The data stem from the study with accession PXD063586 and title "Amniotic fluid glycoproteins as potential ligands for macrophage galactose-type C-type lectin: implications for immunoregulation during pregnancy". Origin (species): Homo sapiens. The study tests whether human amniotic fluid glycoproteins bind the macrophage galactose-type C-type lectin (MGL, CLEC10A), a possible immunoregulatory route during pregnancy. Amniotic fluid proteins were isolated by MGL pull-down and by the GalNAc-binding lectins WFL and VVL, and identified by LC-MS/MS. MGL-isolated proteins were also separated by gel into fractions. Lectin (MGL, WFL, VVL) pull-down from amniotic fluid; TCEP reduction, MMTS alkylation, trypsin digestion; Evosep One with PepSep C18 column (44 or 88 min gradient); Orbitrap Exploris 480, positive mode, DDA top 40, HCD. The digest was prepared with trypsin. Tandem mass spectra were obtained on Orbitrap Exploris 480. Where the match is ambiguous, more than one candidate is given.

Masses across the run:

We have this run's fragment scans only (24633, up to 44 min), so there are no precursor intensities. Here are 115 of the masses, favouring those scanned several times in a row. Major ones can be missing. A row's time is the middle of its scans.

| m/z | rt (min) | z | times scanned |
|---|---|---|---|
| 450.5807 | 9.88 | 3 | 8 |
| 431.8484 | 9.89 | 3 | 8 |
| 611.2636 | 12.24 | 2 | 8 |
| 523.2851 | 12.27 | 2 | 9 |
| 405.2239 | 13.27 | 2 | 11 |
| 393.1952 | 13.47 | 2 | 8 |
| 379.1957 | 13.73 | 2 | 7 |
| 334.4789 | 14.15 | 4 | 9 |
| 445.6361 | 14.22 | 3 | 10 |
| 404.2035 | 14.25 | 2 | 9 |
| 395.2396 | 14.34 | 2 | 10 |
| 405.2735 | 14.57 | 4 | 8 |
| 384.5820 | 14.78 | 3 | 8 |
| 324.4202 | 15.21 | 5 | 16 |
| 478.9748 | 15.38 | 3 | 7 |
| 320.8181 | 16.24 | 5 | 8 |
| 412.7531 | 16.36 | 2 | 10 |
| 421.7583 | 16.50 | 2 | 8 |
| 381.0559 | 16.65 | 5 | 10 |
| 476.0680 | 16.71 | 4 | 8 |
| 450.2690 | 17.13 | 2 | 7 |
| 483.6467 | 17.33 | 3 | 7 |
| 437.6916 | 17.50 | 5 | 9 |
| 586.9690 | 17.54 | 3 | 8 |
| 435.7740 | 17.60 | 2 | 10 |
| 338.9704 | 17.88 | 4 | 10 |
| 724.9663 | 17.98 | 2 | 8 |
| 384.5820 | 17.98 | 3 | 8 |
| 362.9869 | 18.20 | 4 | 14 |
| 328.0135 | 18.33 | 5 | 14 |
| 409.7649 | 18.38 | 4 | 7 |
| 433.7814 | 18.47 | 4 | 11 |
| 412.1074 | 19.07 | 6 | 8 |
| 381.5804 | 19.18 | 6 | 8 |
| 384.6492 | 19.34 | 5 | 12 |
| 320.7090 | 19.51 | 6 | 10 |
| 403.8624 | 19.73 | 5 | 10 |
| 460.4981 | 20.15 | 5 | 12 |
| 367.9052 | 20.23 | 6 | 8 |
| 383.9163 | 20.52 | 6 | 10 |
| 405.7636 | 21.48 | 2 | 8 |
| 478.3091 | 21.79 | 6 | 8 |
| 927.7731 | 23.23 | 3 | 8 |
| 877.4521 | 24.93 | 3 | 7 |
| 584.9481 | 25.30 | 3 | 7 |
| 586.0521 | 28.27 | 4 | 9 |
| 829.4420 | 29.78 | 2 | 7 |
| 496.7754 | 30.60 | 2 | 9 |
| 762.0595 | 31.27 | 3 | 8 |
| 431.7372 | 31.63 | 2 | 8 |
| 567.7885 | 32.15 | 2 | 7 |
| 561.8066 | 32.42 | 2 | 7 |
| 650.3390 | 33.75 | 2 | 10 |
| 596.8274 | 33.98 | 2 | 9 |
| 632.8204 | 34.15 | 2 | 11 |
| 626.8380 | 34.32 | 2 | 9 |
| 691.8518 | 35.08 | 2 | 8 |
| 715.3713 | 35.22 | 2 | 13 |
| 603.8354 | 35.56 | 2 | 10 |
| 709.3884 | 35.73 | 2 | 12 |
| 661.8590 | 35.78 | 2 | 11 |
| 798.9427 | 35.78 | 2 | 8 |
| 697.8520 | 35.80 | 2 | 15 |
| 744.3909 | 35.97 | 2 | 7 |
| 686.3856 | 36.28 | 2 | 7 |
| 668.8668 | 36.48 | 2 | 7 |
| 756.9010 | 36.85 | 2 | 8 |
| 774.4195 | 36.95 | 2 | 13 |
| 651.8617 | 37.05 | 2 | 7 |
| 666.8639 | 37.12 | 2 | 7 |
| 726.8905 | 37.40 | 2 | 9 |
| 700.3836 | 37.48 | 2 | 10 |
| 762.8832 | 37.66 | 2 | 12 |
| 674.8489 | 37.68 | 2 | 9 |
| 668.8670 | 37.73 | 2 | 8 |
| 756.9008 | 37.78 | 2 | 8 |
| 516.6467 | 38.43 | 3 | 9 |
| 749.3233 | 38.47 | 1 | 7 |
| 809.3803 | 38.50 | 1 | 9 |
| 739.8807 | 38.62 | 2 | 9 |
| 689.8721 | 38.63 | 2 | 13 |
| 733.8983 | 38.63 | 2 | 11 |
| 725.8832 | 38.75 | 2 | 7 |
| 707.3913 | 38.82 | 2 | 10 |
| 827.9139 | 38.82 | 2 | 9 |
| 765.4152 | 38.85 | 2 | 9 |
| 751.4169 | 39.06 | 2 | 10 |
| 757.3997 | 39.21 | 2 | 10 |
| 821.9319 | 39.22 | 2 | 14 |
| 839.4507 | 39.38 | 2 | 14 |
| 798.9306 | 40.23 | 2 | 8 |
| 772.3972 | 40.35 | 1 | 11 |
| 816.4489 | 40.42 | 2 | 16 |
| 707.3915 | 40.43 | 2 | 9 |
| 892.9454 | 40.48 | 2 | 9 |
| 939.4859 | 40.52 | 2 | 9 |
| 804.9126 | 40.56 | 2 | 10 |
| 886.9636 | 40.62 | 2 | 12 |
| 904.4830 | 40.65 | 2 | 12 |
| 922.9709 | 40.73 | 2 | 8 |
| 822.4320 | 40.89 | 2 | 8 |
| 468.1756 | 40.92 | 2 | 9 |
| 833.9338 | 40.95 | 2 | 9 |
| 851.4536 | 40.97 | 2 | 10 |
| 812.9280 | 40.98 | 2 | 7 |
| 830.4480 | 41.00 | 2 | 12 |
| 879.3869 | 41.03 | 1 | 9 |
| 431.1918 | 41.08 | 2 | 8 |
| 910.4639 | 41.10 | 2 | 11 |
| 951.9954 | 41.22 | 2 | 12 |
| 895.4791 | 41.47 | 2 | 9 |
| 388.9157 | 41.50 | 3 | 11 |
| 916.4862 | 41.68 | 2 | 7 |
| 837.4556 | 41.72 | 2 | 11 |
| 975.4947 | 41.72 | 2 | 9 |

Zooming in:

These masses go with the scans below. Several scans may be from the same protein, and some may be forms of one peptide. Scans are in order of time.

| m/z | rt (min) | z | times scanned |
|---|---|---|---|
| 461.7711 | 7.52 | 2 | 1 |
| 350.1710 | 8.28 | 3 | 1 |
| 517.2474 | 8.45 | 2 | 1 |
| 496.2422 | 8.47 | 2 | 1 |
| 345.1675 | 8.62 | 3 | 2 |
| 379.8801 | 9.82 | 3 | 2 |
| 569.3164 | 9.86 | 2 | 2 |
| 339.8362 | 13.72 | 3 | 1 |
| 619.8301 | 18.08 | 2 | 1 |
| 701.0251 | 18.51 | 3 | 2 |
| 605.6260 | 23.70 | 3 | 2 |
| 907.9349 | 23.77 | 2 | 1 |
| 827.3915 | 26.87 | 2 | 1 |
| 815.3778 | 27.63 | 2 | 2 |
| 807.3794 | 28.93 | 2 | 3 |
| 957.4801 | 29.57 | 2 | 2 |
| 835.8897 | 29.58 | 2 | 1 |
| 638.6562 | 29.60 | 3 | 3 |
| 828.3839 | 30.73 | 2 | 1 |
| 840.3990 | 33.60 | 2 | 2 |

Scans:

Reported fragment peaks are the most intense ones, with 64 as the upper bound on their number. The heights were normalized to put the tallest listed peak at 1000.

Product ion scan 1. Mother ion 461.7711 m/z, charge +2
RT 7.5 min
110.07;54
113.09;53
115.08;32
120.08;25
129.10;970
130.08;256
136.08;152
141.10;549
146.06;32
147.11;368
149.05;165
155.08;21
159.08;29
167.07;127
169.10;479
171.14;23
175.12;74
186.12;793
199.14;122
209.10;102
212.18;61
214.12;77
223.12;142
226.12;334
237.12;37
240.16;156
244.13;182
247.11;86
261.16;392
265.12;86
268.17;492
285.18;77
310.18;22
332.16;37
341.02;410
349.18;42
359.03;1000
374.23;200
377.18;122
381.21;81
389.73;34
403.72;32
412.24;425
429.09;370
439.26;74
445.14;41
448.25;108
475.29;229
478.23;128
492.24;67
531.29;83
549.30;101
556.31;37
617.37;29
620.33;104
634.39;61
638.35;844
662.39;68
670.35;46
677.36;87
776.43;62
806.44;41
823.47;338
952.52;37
Matches:
1) VK[Carbamidomethyl]YTLNK [highly likely, 90%]
From: Apolipoprotein B-100 (APOB, P04114)
Identified fragments:
147.11 y1
261.16 y2
475.29 y4
638.35 y5
823.47 y6
412.24 y6(2+)
448.25 b3
549.30 b4
662.39 b5
776.43 b6
129.10 y1-H2O
244.13 y2-NH3
620.33 y5-H2O
806.44 y6-NH3
403.72 y6-NH3(2+)
268.17 b2-NH3
531.29 b4-H2O
634.39 a5
492.24 int. YTLN
136.08 immonium Y

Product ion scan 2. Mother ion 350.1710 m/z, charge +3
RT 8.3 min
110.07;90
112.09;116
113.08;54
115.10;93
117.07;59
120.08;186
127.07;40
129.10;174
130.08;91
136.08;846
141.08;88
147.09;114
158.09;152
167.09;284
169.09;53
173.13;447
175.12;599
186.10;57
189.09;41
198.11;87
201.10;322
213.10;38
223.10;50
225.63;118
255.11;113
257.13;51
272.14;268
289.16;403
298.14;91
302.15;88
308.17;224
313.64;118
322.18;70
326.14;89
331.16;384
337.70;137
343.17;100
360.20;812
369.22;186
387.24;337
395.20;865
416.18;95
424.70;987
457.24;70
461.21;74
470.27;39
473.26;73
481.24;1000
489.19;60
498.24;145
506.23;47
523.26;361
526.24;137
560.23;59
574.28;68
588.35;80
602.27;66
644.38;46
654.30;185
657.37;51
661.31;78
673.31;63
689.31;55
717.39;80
Matches:
1) SLH[Carbamidomethyl]MYANR [highly likely, 90%]
From: Apolipoprotein B-100 (APOB, P04114)
Identified fragments:
175.12 y1
289.16 y2
360.20 y3
523.26 y4
654.30 y5
424.70 y6(2+)
481.24 y7(2+)
395.20 b3
198.11 b3(2+)
526.24 b4
689.31 b5
158.09 y1-NH3
272.14 y2-NH3
343.17 y3-NH3
506.23 y4-NH3
416.18 y6-NH3(2+)
173.13 a2
661.31 a5
308.17 int. LH[Carbamidomethyl]
489.19 int. H[Carbamidomethyl]MY
560.23 int. H[Carbamidomethyl]MYA
602.27 int. LH[Carbamidomethyl]MY
110.07 immonium H
112.09 immonium R-NH3
136.08 immonium Y

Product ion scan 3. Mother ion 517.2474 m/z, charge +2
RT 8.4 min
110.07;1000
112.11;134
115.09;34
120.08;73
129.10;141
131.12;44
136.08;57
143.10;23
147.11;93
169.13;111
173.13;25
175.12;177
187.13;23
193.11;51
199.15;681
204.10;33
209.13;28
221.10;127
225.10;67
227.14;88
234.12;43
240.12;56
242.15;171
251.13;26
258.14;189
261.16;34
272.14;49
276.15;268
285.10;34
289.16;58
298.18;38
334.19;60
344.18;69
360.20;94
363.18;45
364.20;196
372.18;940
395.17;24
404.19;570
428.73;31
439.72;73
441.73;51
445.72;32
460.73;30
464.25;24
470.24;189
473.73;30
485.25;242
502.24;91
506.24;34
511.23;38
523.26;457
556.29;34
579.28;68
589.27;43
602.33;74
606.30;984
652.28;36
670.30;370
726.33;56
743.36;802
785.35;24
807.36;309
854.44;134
Relative to scan 2, this peptide measures about 15.01 Da lighter. Recurring here: scan 2's y1, y2, y3 and y4. Shifted by that mass: that scan's b4 to 511.23.
Matches:
1) [Delta:H(2)C(2)]-SLHM[Oxidation]YANR [highly likely, 85%]
From: Apolipoprotein B-100 (APOB, P04114)
Identified fragments:
175.12 y1
289.16 y2
360.20 y3
523.26 y4
670.30 y5
807.36 y6
404.19 y6(2+)
460.73 y7(2+)
227.14 b2
364.20 b3
511.23 b4
272.14 y2-NH3
506.24 y4-NH3
606.30 y5-CH4SO
743.36 y6-CH4SO
372.18 y6-CH4SO(2+)
428.73 y7-CH4SO(2+)
209.13 b2-H2O
199.15 a2
485.25 precursor-CH4SO(2+)
285.10 int. HM[Oxidation]
110.07 immonium H

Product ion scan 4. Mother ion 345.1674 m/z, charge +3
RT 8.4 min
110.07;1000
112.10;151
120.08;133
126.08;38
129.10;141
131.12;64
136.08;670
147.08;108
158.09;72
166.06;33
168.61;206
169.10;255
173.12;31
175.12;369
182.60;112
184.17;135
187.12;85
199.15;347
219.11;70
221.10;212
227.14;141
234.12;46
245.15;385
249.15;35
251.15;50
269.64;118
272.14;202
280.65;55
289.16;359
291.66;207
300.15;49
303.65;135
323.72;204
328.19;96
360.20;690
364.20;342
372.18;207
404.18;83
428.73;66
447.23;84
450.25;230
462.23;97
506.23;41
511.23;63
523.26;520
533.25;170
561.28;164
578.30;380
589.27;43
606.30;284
The same neutral mass as scan 3, in a different charge state and at about the same time. Shared peaks include that scan's b2, b3, b4, y1, y2, y3, y4 and y6(2+).
Matches:
1) [Delta:H(2)C(2)]-SLHM[Oxidation]YANR [highly likely, 85%]
From: Apolipoprotein B-100 (APOB, P04114)
Identified fragments:
175.12 y1
289.16 y2
360.20 y3
523.26 y4
404.18 y6(2+)
227.14 b2
364.20 b3
182.60 b3(2+)
511.23 b4
158.09 y1-NH3
272.14 y2-NH3
506.23 y4-NH3
606.30 y5-CH4SO
372.18 y6-CH4SO(2+)
447.23 b4-CH4SO
251.15 int. LH
110.07 immonium H
136.08 immonium Y

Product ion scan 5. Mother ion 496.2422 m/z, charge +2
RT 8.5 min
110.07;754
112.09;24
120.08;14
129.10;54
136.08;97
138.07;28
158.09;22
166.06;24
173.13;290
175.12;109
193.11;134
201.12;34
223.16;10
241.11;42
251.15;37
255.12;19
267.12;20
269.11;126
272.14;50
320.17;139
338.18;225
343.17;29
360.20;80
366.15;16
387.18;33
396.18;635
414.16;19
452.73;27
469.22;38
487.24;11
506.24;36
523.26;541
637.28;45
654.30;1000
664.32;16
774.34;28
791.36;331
Against scan 2, this peptide measures about 57.02 Da lighter. Shared peaks include that scan's y1, y3, y4 and y5. Moved by the same mass, divided by the ion's charge: scan 2's b3 to 338.18, b4 to 469.22, y6(2+) to 396.18, y7(2+) to 452.73.
Matches:
1) SLHMYANR [almost certain, 99%]
From: Apolipoprotein B-100 (APOB, P04114)
Identified fragments:
175.12 y1
360.20 y3
523.26 y4
654.30 y5
791.36 y6
396.18 y6(2+)
452.73 y7(2+)
201.12 b2
338.18 b3
469.22 b4
158.09 y1-NH3
272.14 y2-NH3
343.17 y3-NH3
506.24 y4-NH3
637.28 y5-NH3
774.34 y6-NH3
320.17 b3-H2O
173.13 a2
487.24 precursor-H2O(2+)
223.16 int. LH-CO
241.11 int. HM-CO
251.15 int. LH
269.11 int. HM
110.07 immonium H
136.08 immonium Y

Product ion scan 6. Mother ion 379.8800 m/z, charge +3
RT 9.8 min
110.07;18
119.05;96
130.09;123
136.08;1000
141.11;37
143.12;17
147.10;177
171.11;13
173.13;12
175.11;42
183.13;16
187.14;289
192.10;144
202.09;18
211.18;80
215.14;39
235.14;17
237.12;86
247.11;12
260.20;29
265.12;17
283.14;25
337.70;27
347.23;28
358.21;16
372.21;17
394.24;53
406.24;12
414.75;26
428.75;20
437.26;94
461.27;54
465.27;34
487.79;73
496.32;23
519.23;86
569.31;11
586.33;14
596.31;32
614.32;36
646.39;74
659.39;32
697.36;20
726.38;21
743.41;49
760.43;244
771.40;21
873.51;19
Matches:
1) YTLNK[Carbamidomethyl]NSLK [highly likely, 90%]
From: Apolipoprotein B-100 (APOB, P04114)
Identified fragments:
260.20 y2
347.23 y3
461.27 y4
646.39 y5
760.43 y6
873.51 y7
437.26 y7(2+)
487.79 y8(2+)
265.12 b2
130.09 y1-NH3
743.41 y6-NH3
372.21 y6-NH3(2+)
428.75 y7-NH3(2+)
247.11 b2-H2O
237.12 a2
187.14 int. TL-CO
215.14 int. TL
136.08 immonium Y

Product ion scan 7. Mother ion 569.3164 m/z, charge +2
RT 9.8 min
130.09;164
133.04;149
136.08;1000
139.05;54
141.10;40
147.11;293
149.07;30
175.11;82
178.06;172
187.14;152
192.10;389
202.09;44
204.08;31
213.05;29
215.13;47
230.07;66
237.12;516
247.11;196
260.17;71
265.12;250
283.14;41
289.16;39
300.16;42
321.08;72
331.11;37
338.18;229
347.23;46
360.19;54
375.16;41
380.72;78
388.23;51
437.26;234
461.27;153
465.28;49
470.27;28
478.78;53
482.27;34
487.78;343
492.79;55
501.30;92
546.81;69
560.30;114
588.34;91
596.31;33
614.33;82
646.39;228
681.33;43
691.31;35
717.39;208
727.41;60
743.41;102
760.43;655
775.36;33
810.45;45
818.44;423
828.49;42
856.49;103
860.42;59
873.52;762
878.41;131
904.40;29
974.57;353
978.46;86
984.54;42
The same neutral mass as scan 6, at another charge and at about the same time. Recurring here: that scan's b2, y3, y4, y5, y6, y7, y7(2+) and y8(2+).
Matches:
1) YTLNK[Carbamidomethyl]NSLK [highly likely, 90%]
From: Apolipoprotein B-100 (APOB, P04114)
Identified fragments:
347.23 y3
461.27 y4
646.39 y5
760.43 y6
380.72 y6(2+)
873.52 y7
437.26 y7(2+)
974.57 y8
487.78 y8(2+)
265.12 b2
130.09 y1-NH3
743.41 y6-NH3
856.49 y7-NH3
478.78 y8-H2O(2+)
247.11 b2-H2O
360.19 b3-H2O
860.42 b7-H2O
237.12 a2
136.08 immonium Y

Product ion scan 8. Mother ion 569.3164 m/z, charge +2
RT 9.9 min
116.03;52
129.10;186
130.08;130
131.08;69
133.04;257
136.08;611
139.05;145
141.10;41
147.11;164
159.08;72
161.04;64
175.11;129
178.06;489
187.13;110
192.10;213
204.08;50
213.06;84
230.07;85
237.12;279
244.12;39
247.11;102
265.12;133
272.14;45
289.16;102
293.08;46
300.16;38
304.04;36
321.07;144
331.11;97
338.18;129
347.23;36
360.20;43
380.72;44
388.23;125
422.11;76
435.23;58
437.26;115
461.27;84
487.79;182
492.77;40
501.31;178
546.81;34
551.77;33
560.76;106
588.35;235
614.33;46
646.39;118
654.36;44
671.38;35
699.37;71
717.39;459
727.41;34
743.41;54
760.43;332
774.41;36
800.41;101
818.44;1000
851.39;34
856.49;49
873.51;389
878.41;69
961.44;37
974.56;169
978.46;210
The same precursor as scan 7 and at about the same time. Recurring here: scan 7's y4, y5, y6, y6(2+), y7, y7(2+), y8 and y8(2+).
Matches:
1) YTLNK[Carbamidomethyl]NSLK [highly likely, 90%]
From: Apolipoprotein B-100 (APOB, P04114)
Identified fragments:
147.11 y1
347.23 y3
461.27 y4
646.39 y5
760.43 y6
380.72 y6(2+)
873.51 y7
437.26 y7(2+)
974.56 y8
487.79 y8(2+)
265.12 b2
743.41 y6-NH3
856.49 y7-NH3
247.11 b2-H2O
237.12 a2
136.08 immonium Y

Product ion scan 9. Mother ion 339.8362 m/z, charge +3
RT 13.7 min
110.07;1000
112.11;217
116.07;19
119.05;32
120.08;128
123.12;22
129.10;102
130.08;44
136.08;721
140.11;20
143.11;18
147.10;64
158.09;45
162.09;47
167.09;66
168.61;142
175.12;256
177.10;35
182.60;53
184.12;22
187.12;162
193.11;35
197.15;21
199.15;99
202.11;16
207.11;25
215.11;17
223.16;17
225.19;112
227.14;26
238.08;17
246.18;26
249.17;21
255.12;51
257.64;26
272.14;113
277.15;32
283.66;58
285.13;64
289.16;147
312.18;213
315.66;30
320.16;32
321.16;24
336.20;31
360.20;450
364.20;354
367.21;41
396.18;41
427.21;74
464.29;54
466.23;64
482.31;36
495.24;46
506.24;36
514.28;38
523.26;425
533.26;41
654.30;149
Compared with scan 3, this peptide measures about 15.99 Da lighter. The peaks in common include that scan's b2, b3, y1, y2, y3 and y4. Shifted by that mass, divided by the ion's charge: scan 3's b4 to 495.24, y5 to 654.30, y6(2+) to 396.18.
Matches:
1) [Delta:H(2)C(2)]-SLHMYANR [highly likely, 85%]
From: Apolipoprotein B-100 (APOB, P04114)
Identified fragments:
175.12 y1
289.16 y2
360.20 y3
523.26 y4
654.30 y5
396.18 y6(2+)
227.14 b2
364.20 b3
182.60 b3(2+)
495.24 b4
158.09 y1-NH3
272.14 y2-NH3
506.24 y4-NH3
199.15 a2
336.20 a3
110.07 immonium H
136.08 immonium Y

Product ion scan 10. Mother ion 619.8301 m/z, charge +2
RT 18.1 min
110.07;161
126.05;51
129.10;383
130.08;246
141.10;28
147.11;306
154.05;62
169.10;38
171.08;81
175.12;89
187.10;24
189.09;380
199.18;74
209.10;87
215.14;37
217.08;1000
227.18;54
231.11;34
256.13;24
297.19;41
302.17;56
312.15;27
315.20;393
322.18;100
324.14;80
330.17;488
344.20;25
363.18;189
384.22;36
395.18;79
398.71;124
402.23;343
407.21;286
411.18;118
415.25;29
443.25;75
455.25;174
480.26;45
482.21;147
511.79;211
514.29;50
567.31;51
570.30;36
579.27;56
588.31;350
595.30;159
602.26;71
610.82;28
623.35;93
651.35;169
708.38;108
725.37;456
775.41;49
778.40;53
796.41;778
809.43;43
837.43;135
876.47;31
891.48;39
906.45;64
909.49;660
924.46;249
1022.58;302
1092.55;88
Matches:
1) SEILAHWSPAK [almost certain, 99%]
From: Apolipoprotein B-100 (APOB, P04114)
Identified fragments:
147.11 y1
315.20 y3
402.23 y4
588.31 y5
725.37 y6
796.41 y7
398.71 y7(2+)
909.49 y8
455.25 y8(2+)
1022.58 y9
511.79 y9(2+)
217.08 b2
330.17 b3
443.25 b4
514.29 b5
651.35 b6
837.43 b7
924.46 b8
1092.55 b10
129.10 y1-H2O
297.19 y3-H2O
384.22 y4-H2O
570.30 y5-H2O
778.40 y7-H2O
891.48 y8-H2O
567.31 y10-H2O(2+)
312.15 b3-H2O
906.45 b8-H2O
189.09 a2
302.17 a3
415.25 a4
623.35 a6
809.43 a7
610.82 precursor-H2O(2+)
141.10 int. PA-CO
169.10 int. PA
199.18 int. IL-CO
209.10 int. AH
227.18 int. IL
256.13 int. SPA
324.14 int. HW
395.18 int. AHW
411.18 int. HWS
482.21 int. AHWS
110.07 immonium H

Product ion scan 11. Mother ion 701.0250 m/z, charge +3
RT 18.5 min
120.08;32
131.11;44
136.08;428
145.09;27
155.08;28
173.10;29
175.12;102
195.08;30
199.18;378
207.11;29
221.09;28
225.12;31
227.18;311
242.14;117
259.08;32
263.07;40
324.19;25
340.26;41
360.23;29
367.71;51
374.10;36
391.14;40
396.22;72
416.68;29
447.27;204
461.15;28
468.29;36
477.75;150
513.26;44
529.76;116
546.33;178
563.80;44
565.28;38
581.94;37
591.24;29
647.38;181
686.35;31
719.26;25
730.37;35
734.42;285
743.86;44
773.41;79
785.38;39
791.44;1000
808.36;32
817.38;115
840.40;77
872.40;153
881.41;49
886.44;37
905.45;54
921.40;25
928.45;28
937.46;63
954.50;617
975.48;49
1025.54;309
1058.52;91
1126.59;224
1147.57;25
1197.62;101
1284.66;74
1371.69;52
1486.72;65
Matches:
1) LLLQM[Oxidation]DSSATAYGSTVSK[Carbamidomethyl]R [highly likely, 90%]
From: Apolipoprotein B-100 (APOB, P04114)
Identified fragments:
175.12 y1
360.23 y2
447.27 y3
546.33 y4
647.38 y5
324.19 y5(2+)
734.42 y6
367.71 y6(2+)
791.44 y7
396.22 y7(2+)
954.50 y8
477.75 y8(2+)
1025.54 y9
1126.59 y10
563.80 y10(2+)
1197.62 y11
1284.66 y12
1371.69 y13
686.35 y13(2+)
1486.72 y14
743.86 y14(2+)
817.38 y15(2+)
881.41 y16(2+)
227.18 b2
340.26 b3
975.48 b9
1147.57 b11
785.38 y15-CH4SO(2+)
872.40 y16-H2O(2+)
886.44 b8-H2O
1058.52 b10-H2O
199.18 a2
221.09 int. YG
263.07 int. M[Oxidation]D
136.08 immonium Y

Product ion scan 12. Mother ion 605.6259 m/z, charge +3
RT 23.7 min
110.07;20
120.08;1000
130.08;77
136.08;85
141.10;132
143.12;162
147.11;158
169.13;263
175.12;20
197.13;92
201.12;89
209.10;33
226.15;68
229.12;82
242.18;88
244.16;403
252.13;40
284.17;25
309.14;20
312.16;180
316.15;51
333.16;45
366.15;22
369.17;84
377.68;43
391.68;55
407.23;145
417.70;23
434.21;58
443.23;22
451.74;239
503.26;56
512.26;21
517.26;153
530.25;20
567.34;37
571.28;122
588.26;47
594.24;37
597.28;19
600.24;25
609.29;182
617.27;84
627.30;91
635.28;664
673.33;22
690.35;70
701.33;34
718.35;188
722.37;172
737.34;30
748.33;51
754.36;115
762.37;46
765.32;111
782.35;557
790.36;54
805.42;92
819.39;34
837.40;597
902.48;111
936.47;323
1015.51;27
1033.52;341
Matches:
1) [Carbamidomethyl]-KM[Oxidation]TSNFPVDLSDYPK [more likely than not, 70%]
2) K[Carbamidomethyl]M[Oxidation]TSNFPVDLSDYPK [less likely, 20%]
Too few site-determining ions to place the modification firmly.
From: Apolipoprotein B-100 (APOB, P04114)
Identified fragments for the first candidate:
244.16 y2
407.23 y3
609.29 y5
722.37 y6
837.40 y7
936.47 y8
1033.52 y9
517.26 y9(2+)
333.16 b2
434.21 b3
635.28 b5
782.35 b6
391.68 b6(2+)
819.39 y7-H2O
1015.51 y9-H2O
571.28 b5-CH4SO
617.27 b5-H2O
309.14 b5-H2O(2+)
718.35 b6-CH4SO
765.32 b6-NH3
754.36 a6
201.12 int. LS
229.12 int. DL
312.16 int. PVD
627.30 int. PVDLSD
120.08 immonium F
136.08 immonium Y

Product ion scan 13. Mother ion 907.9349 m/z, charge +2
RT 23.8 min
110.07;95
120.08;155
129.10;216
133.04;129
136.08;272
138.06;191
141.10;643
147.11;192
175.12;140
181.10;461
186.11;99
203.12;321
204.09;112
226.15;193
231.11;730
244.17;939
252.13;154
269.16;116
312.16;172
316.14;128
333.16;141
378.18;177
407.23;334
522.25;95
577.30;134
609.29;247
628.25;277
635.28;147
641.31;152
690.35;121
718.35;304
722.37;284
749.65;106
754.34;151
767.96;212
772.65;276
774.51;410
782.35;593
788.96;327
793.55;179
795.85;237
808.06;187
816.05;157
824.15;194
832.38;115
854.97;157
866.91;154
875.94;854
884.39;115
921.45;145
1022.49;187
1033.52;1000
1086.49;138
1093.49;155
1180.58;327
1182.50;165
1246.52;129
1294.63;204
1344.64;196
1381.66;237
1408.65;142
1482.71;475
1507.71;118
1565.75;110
Matches:
1) [Carbamidomethyl]-KM[Oxidation]TSNFPVDLSDYPK [about even, 55%]
2) K[Carbamidomethyl]M[Oxidation]TSNFPVDLSDYPK [less likely, 35%]
Too few site-determining ions to place the modification firmly.
From: Apolipoprotein B-100 (APOB, P04114)
Identified fragments for the first candidate:
147.11 y1
244.17 y2
407.23 y3
522.25 y4
609.29 y5
722.37 y6
1033.52 y9
1180.58 y10
1294.63 y11
1381.66 y12
1482.71 y13
333.16 b2
635.28 b5
782.35 b6
1093.49 b9
1408.65 b12
226.15 y2-H2O
1565.75 y14-CH4SO
269.16 b2-CH4SO
316.14 b2-NH3
718.35 b6-CH4SO
1344.64 b12-CH4SO
1507.71 b13-CH4SO
875.94 precursor-CH4SO(2+)
312.16 int. PVD
120.08 immonium F
136.08 immonium Y

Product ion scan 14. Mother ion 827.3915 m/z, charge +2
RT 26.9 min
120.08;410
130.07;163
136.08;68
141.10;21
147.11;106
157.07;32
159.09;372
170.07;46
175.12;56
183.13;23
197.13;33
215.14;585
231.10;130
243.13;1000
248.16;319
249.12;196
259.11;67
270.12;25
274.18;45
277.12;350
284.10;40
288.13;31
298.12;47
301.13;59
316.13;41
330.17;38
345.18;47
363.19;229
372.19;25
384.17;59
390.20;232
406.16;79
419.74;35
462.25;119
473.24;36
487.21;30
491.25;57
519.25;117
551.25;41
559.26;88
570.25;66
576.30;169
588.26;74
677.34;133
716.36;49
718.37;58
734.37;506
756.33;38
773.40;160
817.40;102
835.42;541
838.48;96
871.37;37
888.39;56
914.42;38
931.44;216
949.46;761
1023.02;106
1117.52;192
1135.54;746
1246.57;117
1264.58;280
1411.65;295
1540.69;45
Matches:
1) IEFEWNTGTNVDTK [almost certain, 99%]
From: Apolipoprotein B-100 (APOB, P04114)
Identified fragments:
147.11 y1
363.19 y3
576.30 y5
677.34 y6
734.37 y7
835.42 y8
949.46 y9
1135.54 y10
1264.58 y11
1411.65 y12
1540.69 y13
243.13 b2
390.20 b3
519.25 b4
345.18 y3-H2O
716.36 y7-H2O
817.40 y8-H2O
931.44 y9-H2O
1246.57 y11-H2O
215.14 a2
491.25 a4
259.11 int. EF-H2O
277.12 int. EF
288.13 int. EW-CO
298.12 int. EW-H2O
301.13 int. WN
316.13 int. EW
372.19 int. GTNV
406.16 int. EFE
120.08 immonium F
159.09 immonium W

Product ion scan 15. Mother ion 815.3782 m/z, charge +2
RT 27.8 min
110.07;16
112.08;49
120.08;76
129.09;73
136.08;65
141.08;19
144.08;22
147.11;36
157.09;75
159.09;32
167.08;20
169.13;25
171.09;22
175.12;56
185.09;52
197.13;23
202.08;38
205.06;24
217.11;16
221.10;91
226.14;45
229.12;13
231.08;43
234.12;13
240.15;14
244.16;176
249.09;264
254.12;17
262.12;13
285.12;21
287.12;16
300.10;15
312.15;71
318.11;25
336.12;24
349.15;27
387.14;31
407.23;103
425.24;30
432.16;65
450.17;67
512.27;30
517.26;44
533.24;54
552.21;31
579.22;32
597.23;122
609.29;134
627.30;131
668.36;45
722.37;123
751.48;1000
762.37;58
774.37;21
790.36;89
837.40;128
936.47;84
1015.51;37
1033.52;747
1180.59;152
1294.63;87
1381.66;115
Matches:
1) M[Oxidation]TSNFPVDLSDYPK [almost certain, 99%]
From: Apolipoprotein B-100 (APOB, P04114)
Identified fragments:
147.11 y1
244.16 y2
407.23 y3
609.29 y5
722.37 y6
837.40 y7
936.47 y8
1033.52 y9
517.26 y9(2+)
1180.59 y10
1294.63 y11
1381.66 y12
249.09 b2
336.12 b3
597.23 b5
1015.51 y9-H2O
231.08 b2-H2O
318.11 b3-H2O
432.16 b4-H2O
533.24 b5-CH4SO
579.22 b5-H2O
221.10 a2
169.13 int. PV-CO
197.13 int. PV
202.08 int. SN
229.12 int. DL
234.12 int. NF-CO
262.12 int. NF
312.15 int. PVD
349.15 int. SNF
425.24 int. PVDL
627.30 int. PVDLSD
120.08 immonium F
136.08 immonium Y

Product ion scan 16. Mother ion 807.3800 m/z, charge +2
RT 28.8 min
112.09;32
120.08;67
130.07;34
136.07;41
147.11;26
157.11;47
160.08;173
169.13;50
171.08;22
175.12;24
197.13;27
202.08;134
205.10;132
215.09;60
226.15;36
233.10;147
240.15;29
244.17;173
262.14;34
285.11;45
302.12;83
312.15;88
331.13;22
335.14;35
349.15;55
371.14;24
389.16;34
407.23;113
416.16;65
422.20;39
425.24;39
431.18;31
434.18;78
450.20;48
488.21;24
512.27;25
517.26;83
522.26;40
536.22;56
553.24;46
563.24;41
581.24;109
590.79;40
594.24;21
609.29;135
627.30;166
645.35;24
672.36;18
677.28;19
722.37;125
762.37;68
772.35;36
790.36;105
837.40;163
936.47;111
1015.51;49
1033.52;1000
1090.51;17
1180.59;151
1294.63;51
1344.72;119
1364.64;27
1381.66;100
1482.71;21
Relative to scan 15, this peptide measures about 16.00 Da lighter. Shared peaks include that scan's y5, y6, y7, y8, y9, y10, y11 and y12. Moved by the same mass: that scan's b2 to 233.10, b5 to 581.24.
Matches:
1) MTSNFPVDLSDYPK [almost certain, 99%]
From: Apolipoprotein B-100 (APOB, P04114)
Identified fragments:
147.11 y1
244.17 y2
407.23 y3
522.26 y4
609.29 y5
722.37 y6
837.40 y7
936.47 y8
1033.52 y9
1180.59 y10
1294.63 y11
1381.66 y12
1482.71 y13
233.10 b2
434.18 b4
581.24 b5
1015.51 y9-H2O
1364.64 y12-NH3
215.09 b2-H2O
302.12 b3-H2O
416.16 b4-H2O
205.10 a2
553.24 a5
197.13 int. PV
202.08 int. SN
312.15 int. PVD
349.15 int. SNF
425.24 int. PVDL
431.18 int. DLSD
450.20 int. TSNF
512.27 int. PVDLS
627.30 int. PVDLSD
120.08 immonium F
136.07 immonium Y

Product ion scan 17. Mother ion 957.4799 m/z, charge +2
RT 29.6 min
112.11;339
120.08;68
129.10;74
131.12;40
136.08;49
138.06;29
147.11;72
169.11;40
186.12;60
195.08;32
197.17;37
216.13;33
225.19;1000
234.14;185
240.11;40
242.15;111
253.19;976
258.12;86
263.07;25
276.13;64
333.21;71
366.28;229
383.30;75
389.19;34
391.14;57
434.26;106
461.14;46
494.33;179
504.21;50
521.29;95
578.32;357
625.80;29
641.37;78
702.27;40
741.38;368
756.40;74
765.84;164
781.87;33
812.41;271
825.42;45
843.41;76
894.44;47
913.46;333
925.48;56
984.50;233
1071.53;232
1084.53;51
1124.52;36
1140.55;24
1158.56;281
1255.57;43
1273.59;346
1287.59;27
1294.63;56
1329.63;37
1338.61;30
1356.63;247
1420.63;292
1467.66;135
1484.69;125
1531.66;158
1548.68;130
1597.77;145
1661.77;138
Matches:
1) [Delta:H(2)C(2)]-LLLQM[Oxidation]DSSATAYGSTVSK [more likely than not, 70%]
From: Apolipoprotein B-100 (APOB, P04114), if the peptide is right
Identified fragments:
234.14 y2
333.21 y3
434.26 y4
521.29 y5
578.32 y6
741.38 y7
812.41 y8
913.46 y9
984.50 y10
1071.53 y11
1158.56 y12
1273.59 y13
1420.63 y14
1548.68 y15
1661.77 y16
253.19 b2
366.28 b3
494.33 b4
641.37 b5
756.40 b6
216.13 y2-H2O
1140.55 y12-H2O
1255.57 y13-H2O
1356.63 y14-CH4SO
1484.69 y15-CH4SO
1531.66 y15-NH3
765.84 y15-H2O(2+)
1597.77 y16-CH4SO
825.42 b7-H2O
1084.53 b10-H2O
112.11 a1
225.19 a2
925.48 precursor-CH4SO(2+)
242.15 int. LQ
263.07 int. M[Oxidation]D
389.19 int. LQM[Oxidation]
504.21 int. LQM[Oxidation]D
136.08 immonium Y

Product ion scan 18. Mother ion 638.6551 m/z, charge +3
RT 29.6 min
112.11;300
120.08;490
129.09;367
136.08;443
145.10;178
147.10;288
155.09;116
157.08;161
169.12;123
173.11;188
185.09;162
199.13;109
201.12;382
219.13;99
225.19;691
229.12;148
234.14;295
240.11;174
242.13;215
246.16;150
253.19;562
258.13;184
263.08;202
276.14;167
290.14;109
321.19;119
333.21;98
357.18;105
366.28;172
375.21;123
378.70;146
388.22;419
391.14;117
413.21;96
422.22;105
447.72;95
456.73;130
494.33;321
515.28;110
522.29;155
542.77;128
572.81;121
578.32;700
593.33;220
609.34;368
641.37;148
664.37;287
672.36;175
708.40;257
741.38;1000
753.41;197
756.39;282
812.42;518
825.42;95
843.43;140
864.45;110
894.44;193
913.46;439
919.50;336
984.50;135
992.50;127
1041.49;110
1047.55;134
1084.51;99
Matches:
1) [Delta:H(2)C(2)]-LLLQM[Oxidation]DSSATAYGSTVSK [highly likely, 85%]
From: Apolipoprotein B-100 (APOB, P04114)
Identified fragments:
234.14 y2
333.21 y3
578.32 y6
741.38 y7
812.42 y8
913.46 y9
984.50 y10
253.19 b2
366.28 b3
494.33 b4
641.37 b5
756.39 b6
843.43 b7
825.42 b7-H2O
112.11 a1
225.19 a2
201.12 int. TV
136.08 immonium Y

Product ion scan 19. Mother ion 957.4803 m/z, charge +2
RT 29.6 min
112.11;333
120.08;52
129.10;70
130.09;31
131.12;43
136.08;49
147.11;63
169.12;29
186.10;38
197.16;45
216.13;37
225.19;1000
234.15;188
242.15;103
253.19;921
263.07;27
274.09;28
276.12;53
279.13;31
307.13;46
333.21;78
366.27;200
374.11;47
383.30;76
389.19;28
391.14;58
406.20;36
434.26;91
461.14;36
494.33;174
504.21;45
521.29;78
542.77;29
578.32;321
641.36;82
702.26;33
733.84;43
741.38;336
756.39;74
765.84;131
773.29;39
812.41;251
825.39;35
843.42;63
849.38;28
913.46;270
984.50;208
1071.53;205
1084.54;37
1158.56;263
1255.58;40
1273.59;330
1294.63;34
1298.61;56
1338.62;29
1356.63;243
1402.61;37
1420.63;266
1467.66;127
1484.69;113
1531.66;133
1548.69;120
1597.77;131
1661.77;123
The same neutral mass as scan 18, at another charge and at about the same time. The peaks in common include scan 18's b6, y2, y3, y6, y7, y8, y9 and y10.
Matches:
1) [Delta:H(2)C(2)]-LLLQM[Oxidation]DSSATAYGSTVSK [more likely than not, 70%]
From: Apolipoprotein B-100 (APOB, P04114), if the peptide is right
Identified fragments:
234.15 y2
333.21 y3
434.26 y4
521.29 y5
578.32 y6
741.38 y7
812.41 y8
913.46 y9
984.50 y10
1071.53 y11
1158.56 y12
1273.59 y13
1420.63 y14
1548.69 y15
1661.77 y16
253.19 b2
366.27 b3
494.33 b4
641.36 b5
756.39 b6
130.09 y1-NH3
216.13 y2-H2O
1255.58 y13-H2O
1356.63 y14-CH4SO
1402.61 y14-H2O
1484.69 y15-CH4SO
1531.66 y15-NH3
765.84 y15-H2O(2+)
1597.77 y16-CH4SO
1084.54 b10-H2O
112.11 a1
225.19 a2
242.15 int. LQ
263.07 int. M[Oxidation]D
389.19 int. LQM[Oxidation]
504.21 int. LQM[Oxidation]D
136.08 immonium Y

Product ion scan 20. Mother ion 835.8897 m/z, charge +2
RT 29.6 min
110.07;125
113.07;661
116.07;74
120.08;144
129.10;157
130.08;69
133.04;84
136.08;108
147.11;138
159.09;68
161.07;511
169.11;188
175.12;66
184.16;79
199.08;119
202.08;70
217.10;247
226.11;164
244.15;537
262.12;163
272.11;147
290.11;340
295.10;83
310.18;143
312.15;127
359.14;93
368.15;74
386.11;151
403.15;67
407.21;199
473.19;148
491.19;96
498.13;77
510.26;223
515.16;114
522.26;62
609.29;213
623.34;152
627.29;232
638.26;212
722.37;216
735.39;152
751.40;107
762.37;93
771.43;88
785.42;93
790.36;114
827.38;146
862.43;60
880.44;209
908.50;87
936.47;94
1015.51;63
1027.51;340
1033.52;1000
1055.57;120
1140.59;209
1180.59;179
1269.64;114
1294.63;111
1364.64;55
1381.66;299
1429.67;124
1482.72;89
Against scan 16, the neutral mass is about 57.02 Da heavier. Recurring here: scan 16's y5, y6, y8, y9, y10, y11, y12 and y13. Shifted by that mass: that scan's b4 to 491.19, b5 to 638.26.
Matches:
1) [Carbamidomethyl]-MTSNFPVDLSDYPK [more likely than not, 75%]
2) M[Carbamidomethyl]TSNFPVDLSDYPK [less likely, 10%]
Too few site-determining ions to place the modification firmly.
From: Apolipoprotein B-100 (APOB, P04114)
Identified fragments for the first candidate:
147.11 y1
522.26 y4
609.29 y5
722.37 y6
936.47 y8
1033.52 y9
1180.59 y10
1294.63 y11
1381.66 y12
1482.72 y13
491.19 b4
638.26 b5
1015.51 y9-H2O
1364.64 y12-NH3
272.11 b2-H2O
359.14 b3-H2O
473.19 b4-H2O
161.07 a1
262.12 a2
827.38 precursor-NH3(2+)
312.15 int. PVD
120.08 immonium F
136.08 immonium Y

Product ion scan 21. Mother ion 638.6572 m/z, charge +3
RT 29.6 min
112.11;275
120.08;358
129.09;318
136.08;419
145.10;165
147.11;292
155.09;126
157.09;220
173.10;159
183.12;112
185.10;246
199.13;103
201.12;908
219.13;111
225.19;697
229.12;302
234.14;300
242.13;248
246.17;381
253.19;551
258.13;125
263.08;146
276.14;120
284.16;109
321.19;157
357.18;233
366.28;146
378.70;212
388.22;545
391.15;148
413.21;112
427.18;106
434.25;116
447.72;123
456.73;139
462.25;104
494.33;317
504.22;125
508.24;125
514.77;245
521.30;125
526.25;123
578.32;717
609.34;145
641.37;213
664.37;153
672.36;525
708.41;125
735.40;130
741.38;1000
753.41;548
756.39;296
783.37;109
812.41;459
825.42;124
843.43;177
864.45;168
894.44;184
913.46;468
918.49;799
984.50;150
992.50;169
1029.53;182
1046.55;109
Same precursor as scan 18 and at about the same time. The peaks in common include that scan's b6, b7, y2, y6, y7, y8, y9 and y10.
Matches:
1) [Delta:H(2)C(2)]-LLLQM[Oxidation]DSSATAYGSTVSK [highly likely, 85%]
From: Apolipoprotein B-100 (APOB, P04114)
Identified fragments:
234.14 y2
521.30 y5
578.32 y6
741.38 y7
812.41 y8
913.46 y9
984.50 y10
253.19 b2
366.28 b3
494.33 b4
641.37 b5
756.39 b6
843.43 b7
825.42 b7-H2O
112.11 a1
225.19 a2
136.08 immonium Y

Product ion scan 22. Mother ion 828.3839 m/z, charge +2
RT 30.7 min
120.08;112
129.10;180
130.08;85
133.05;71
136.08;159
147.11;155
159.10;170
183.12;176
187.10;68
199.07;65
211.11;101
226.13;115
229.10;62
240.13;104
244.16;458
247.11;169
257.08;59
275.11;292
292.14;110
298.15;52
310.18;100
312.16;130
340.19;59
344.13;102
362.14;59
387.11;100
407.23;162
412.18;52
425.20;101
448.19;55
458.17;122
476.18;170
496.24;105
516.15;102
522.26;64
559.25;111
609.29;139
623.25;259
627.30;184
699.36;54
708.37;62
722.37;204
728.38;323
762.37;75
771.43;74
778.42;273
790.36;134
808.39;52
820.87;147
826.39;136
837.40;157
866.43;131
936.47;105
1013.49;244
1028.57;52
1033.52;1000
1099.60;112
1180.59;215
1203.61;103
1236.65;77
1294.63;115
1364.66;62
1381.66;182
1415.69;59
Relative to scan 16, the neutral mass is about 42.01 Da heavier. Shared peaks include scan 16's y5, y6, y7, y8, y9, y10, y11 and y12. Moved by the same mass: that scan's b2 to 275.11, b4 to 476.18, b5 to 623.25.
Matches:
1) [Acetyl]-MTSNFPVDLSDYPK [highly likely, 85%]
From: Apolipoprotein B-100 (APOB, P04114)
Identified fragments:
407.23 y3
522.26 y4
609.29 y5
722.37 y6
837.40 y7
936.47 y8
1033.52 y9
1180.59 y10
1294.63 y11
1381.66 y12
275.11 b2
362.14 b3
476.18 b4
623.25 b5
344.13 b3-H2O
458.17 b4-H2O
247.11 a2
448.19 a4
312.16 int. PVD
627.30 int. PVDLSD
120.08 immonium F
136.08 immonium Y

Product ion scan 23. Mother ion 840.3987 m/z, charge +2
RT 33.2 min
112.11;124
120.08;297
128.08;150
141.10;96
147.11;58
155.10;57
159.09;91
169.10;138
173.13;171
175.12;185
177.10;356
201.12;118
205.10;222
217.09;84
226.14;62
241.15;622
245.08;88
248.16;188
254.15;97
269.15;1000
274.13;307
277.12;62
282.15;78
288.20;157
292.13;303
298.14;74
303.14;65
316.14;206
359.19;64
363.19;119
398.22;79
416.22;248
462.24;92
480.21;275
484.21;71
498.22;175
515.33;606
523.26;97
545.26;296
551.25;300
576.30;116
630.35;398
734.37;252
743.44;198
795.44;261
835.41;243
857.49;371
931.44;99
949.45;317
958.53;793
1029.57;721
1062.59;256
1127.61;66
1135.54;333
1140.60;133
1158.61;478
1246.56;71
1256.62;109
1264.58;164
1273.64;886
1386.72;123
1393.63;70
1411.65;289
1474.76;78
Relative to scan 14, this peptide measures about 26.01 Da heavier. Shared peaks include scan 14's y3, y5, y7, y8, y9, y10, y11 and y12. Moved by the same mass: scan 14's b2 to 269.15, b3 to 416.22, b4 to 545.26.
Matches:
1) [Delta:H(2)C(2)]-IEFEWNTGTNVDTK [highly likely, 85%]
From: Apolipoprotein B-100 (APOB, P04114)
Identified fragments:
147.11 y1
248.16 y2
363.19 y3
576.30 y5
734.37 y7
835.41 y8
949.45 y9
1135.54 y10
1264.58 y11
1411.65 y12
269.15 b2
416.22 b3
545.26 b4
931.44 y9-H2O
1246.56 y11-H2O
1393.63 y12-H2O
112.11 a1
241.15 a2
120.08 immonium F
159.09 immonium W

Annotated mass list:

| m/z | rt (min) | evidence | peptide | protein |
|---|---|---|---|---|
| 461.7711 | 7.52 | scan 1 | VK[Carbamidomethyl]YTLNK | APOB |
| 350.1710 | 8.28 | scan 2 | SLH[Carbamidomethyl]MYANR | APOB |
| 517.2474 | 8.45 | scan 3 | [Delta:H(2)C(2)]-SLHM[Oxidation]YANR | APOB |
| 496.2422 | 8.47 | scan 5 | SLHMYANR | APOB |
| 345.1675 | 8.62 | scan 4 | [Delta:H(2)C(2)]-SLHM[Oxidation]YANR | APOB |
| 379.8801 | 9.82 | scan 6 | YTLNK[Carbamidomethyl]NSLK | APOB |
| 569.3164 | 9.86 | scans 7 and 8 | YTLNK[Carbamidomethyl]NSLK | APOB |
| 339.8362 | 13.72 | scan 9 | [Delta:H(2)C(2)]-SLHMYANR | APOB |
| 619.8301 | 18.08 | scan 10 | SEILAHWSPAK | APOB |
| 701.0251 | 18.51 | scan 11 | LLLQM[Oxidation]DSSATAYGSTVSK[Carbamidomethyl]R | APOB |
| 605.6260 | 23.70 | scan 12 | [Carbamidomethyl]-KM[Oxidation]TSNFPVDLSDYPK (site uncertain) | APOB |
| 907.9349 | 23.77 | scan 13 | [Carbamidomethyl]-KM[Oxidation]TSNFPVDLSDYPK (site uncertain) | APOB |
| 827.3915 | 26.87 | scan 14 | IEFEWNTGTNVDTK | APOB |
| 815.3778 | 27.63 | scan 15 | M[Oxidation]TSNFPVDLSDYPK | APOB |
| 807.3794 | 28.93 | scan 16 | MTSNFPVDLSDYPK | APOB |
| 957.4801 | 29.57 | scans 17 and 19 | [Delta:H(2)C(2)]-LLLQM[Oxidation]DSSATAYGSTVSK (uncertain) | APOB, if the peptide is right |
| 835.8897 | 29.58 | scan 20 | [Carbamidomethyl]-MTSNFPVDLSDYPK (site uncertain) | APOB |
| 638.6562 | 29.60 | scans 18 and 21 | [Delta:H(2)C(2)]-LLLQM[Oxidation]DSSATAYGSTVSK | APOB |
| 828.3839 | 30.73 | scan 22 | [Acetyl]-MTSNFPVDLSDYPK | APOB |
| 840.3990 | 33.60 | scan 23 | [Delta:H(2)C(2)]-IEFEWNTGTNVDTK | APOB |

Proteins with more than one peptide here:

- Scans 1, 2, 3, 4, 5, 6, 7, 8, 9, 10, 11, 12, 13, 14, 15, 16, 18, 20, 21, 22 and 23: 9 peptides of Apolipoprotein B-100 (APOB, P04114). These scans cover residues 1135-1164, 1174-1210 and 1285-1295 of its 4563 residues. Scans 17 and 19 may belong here too.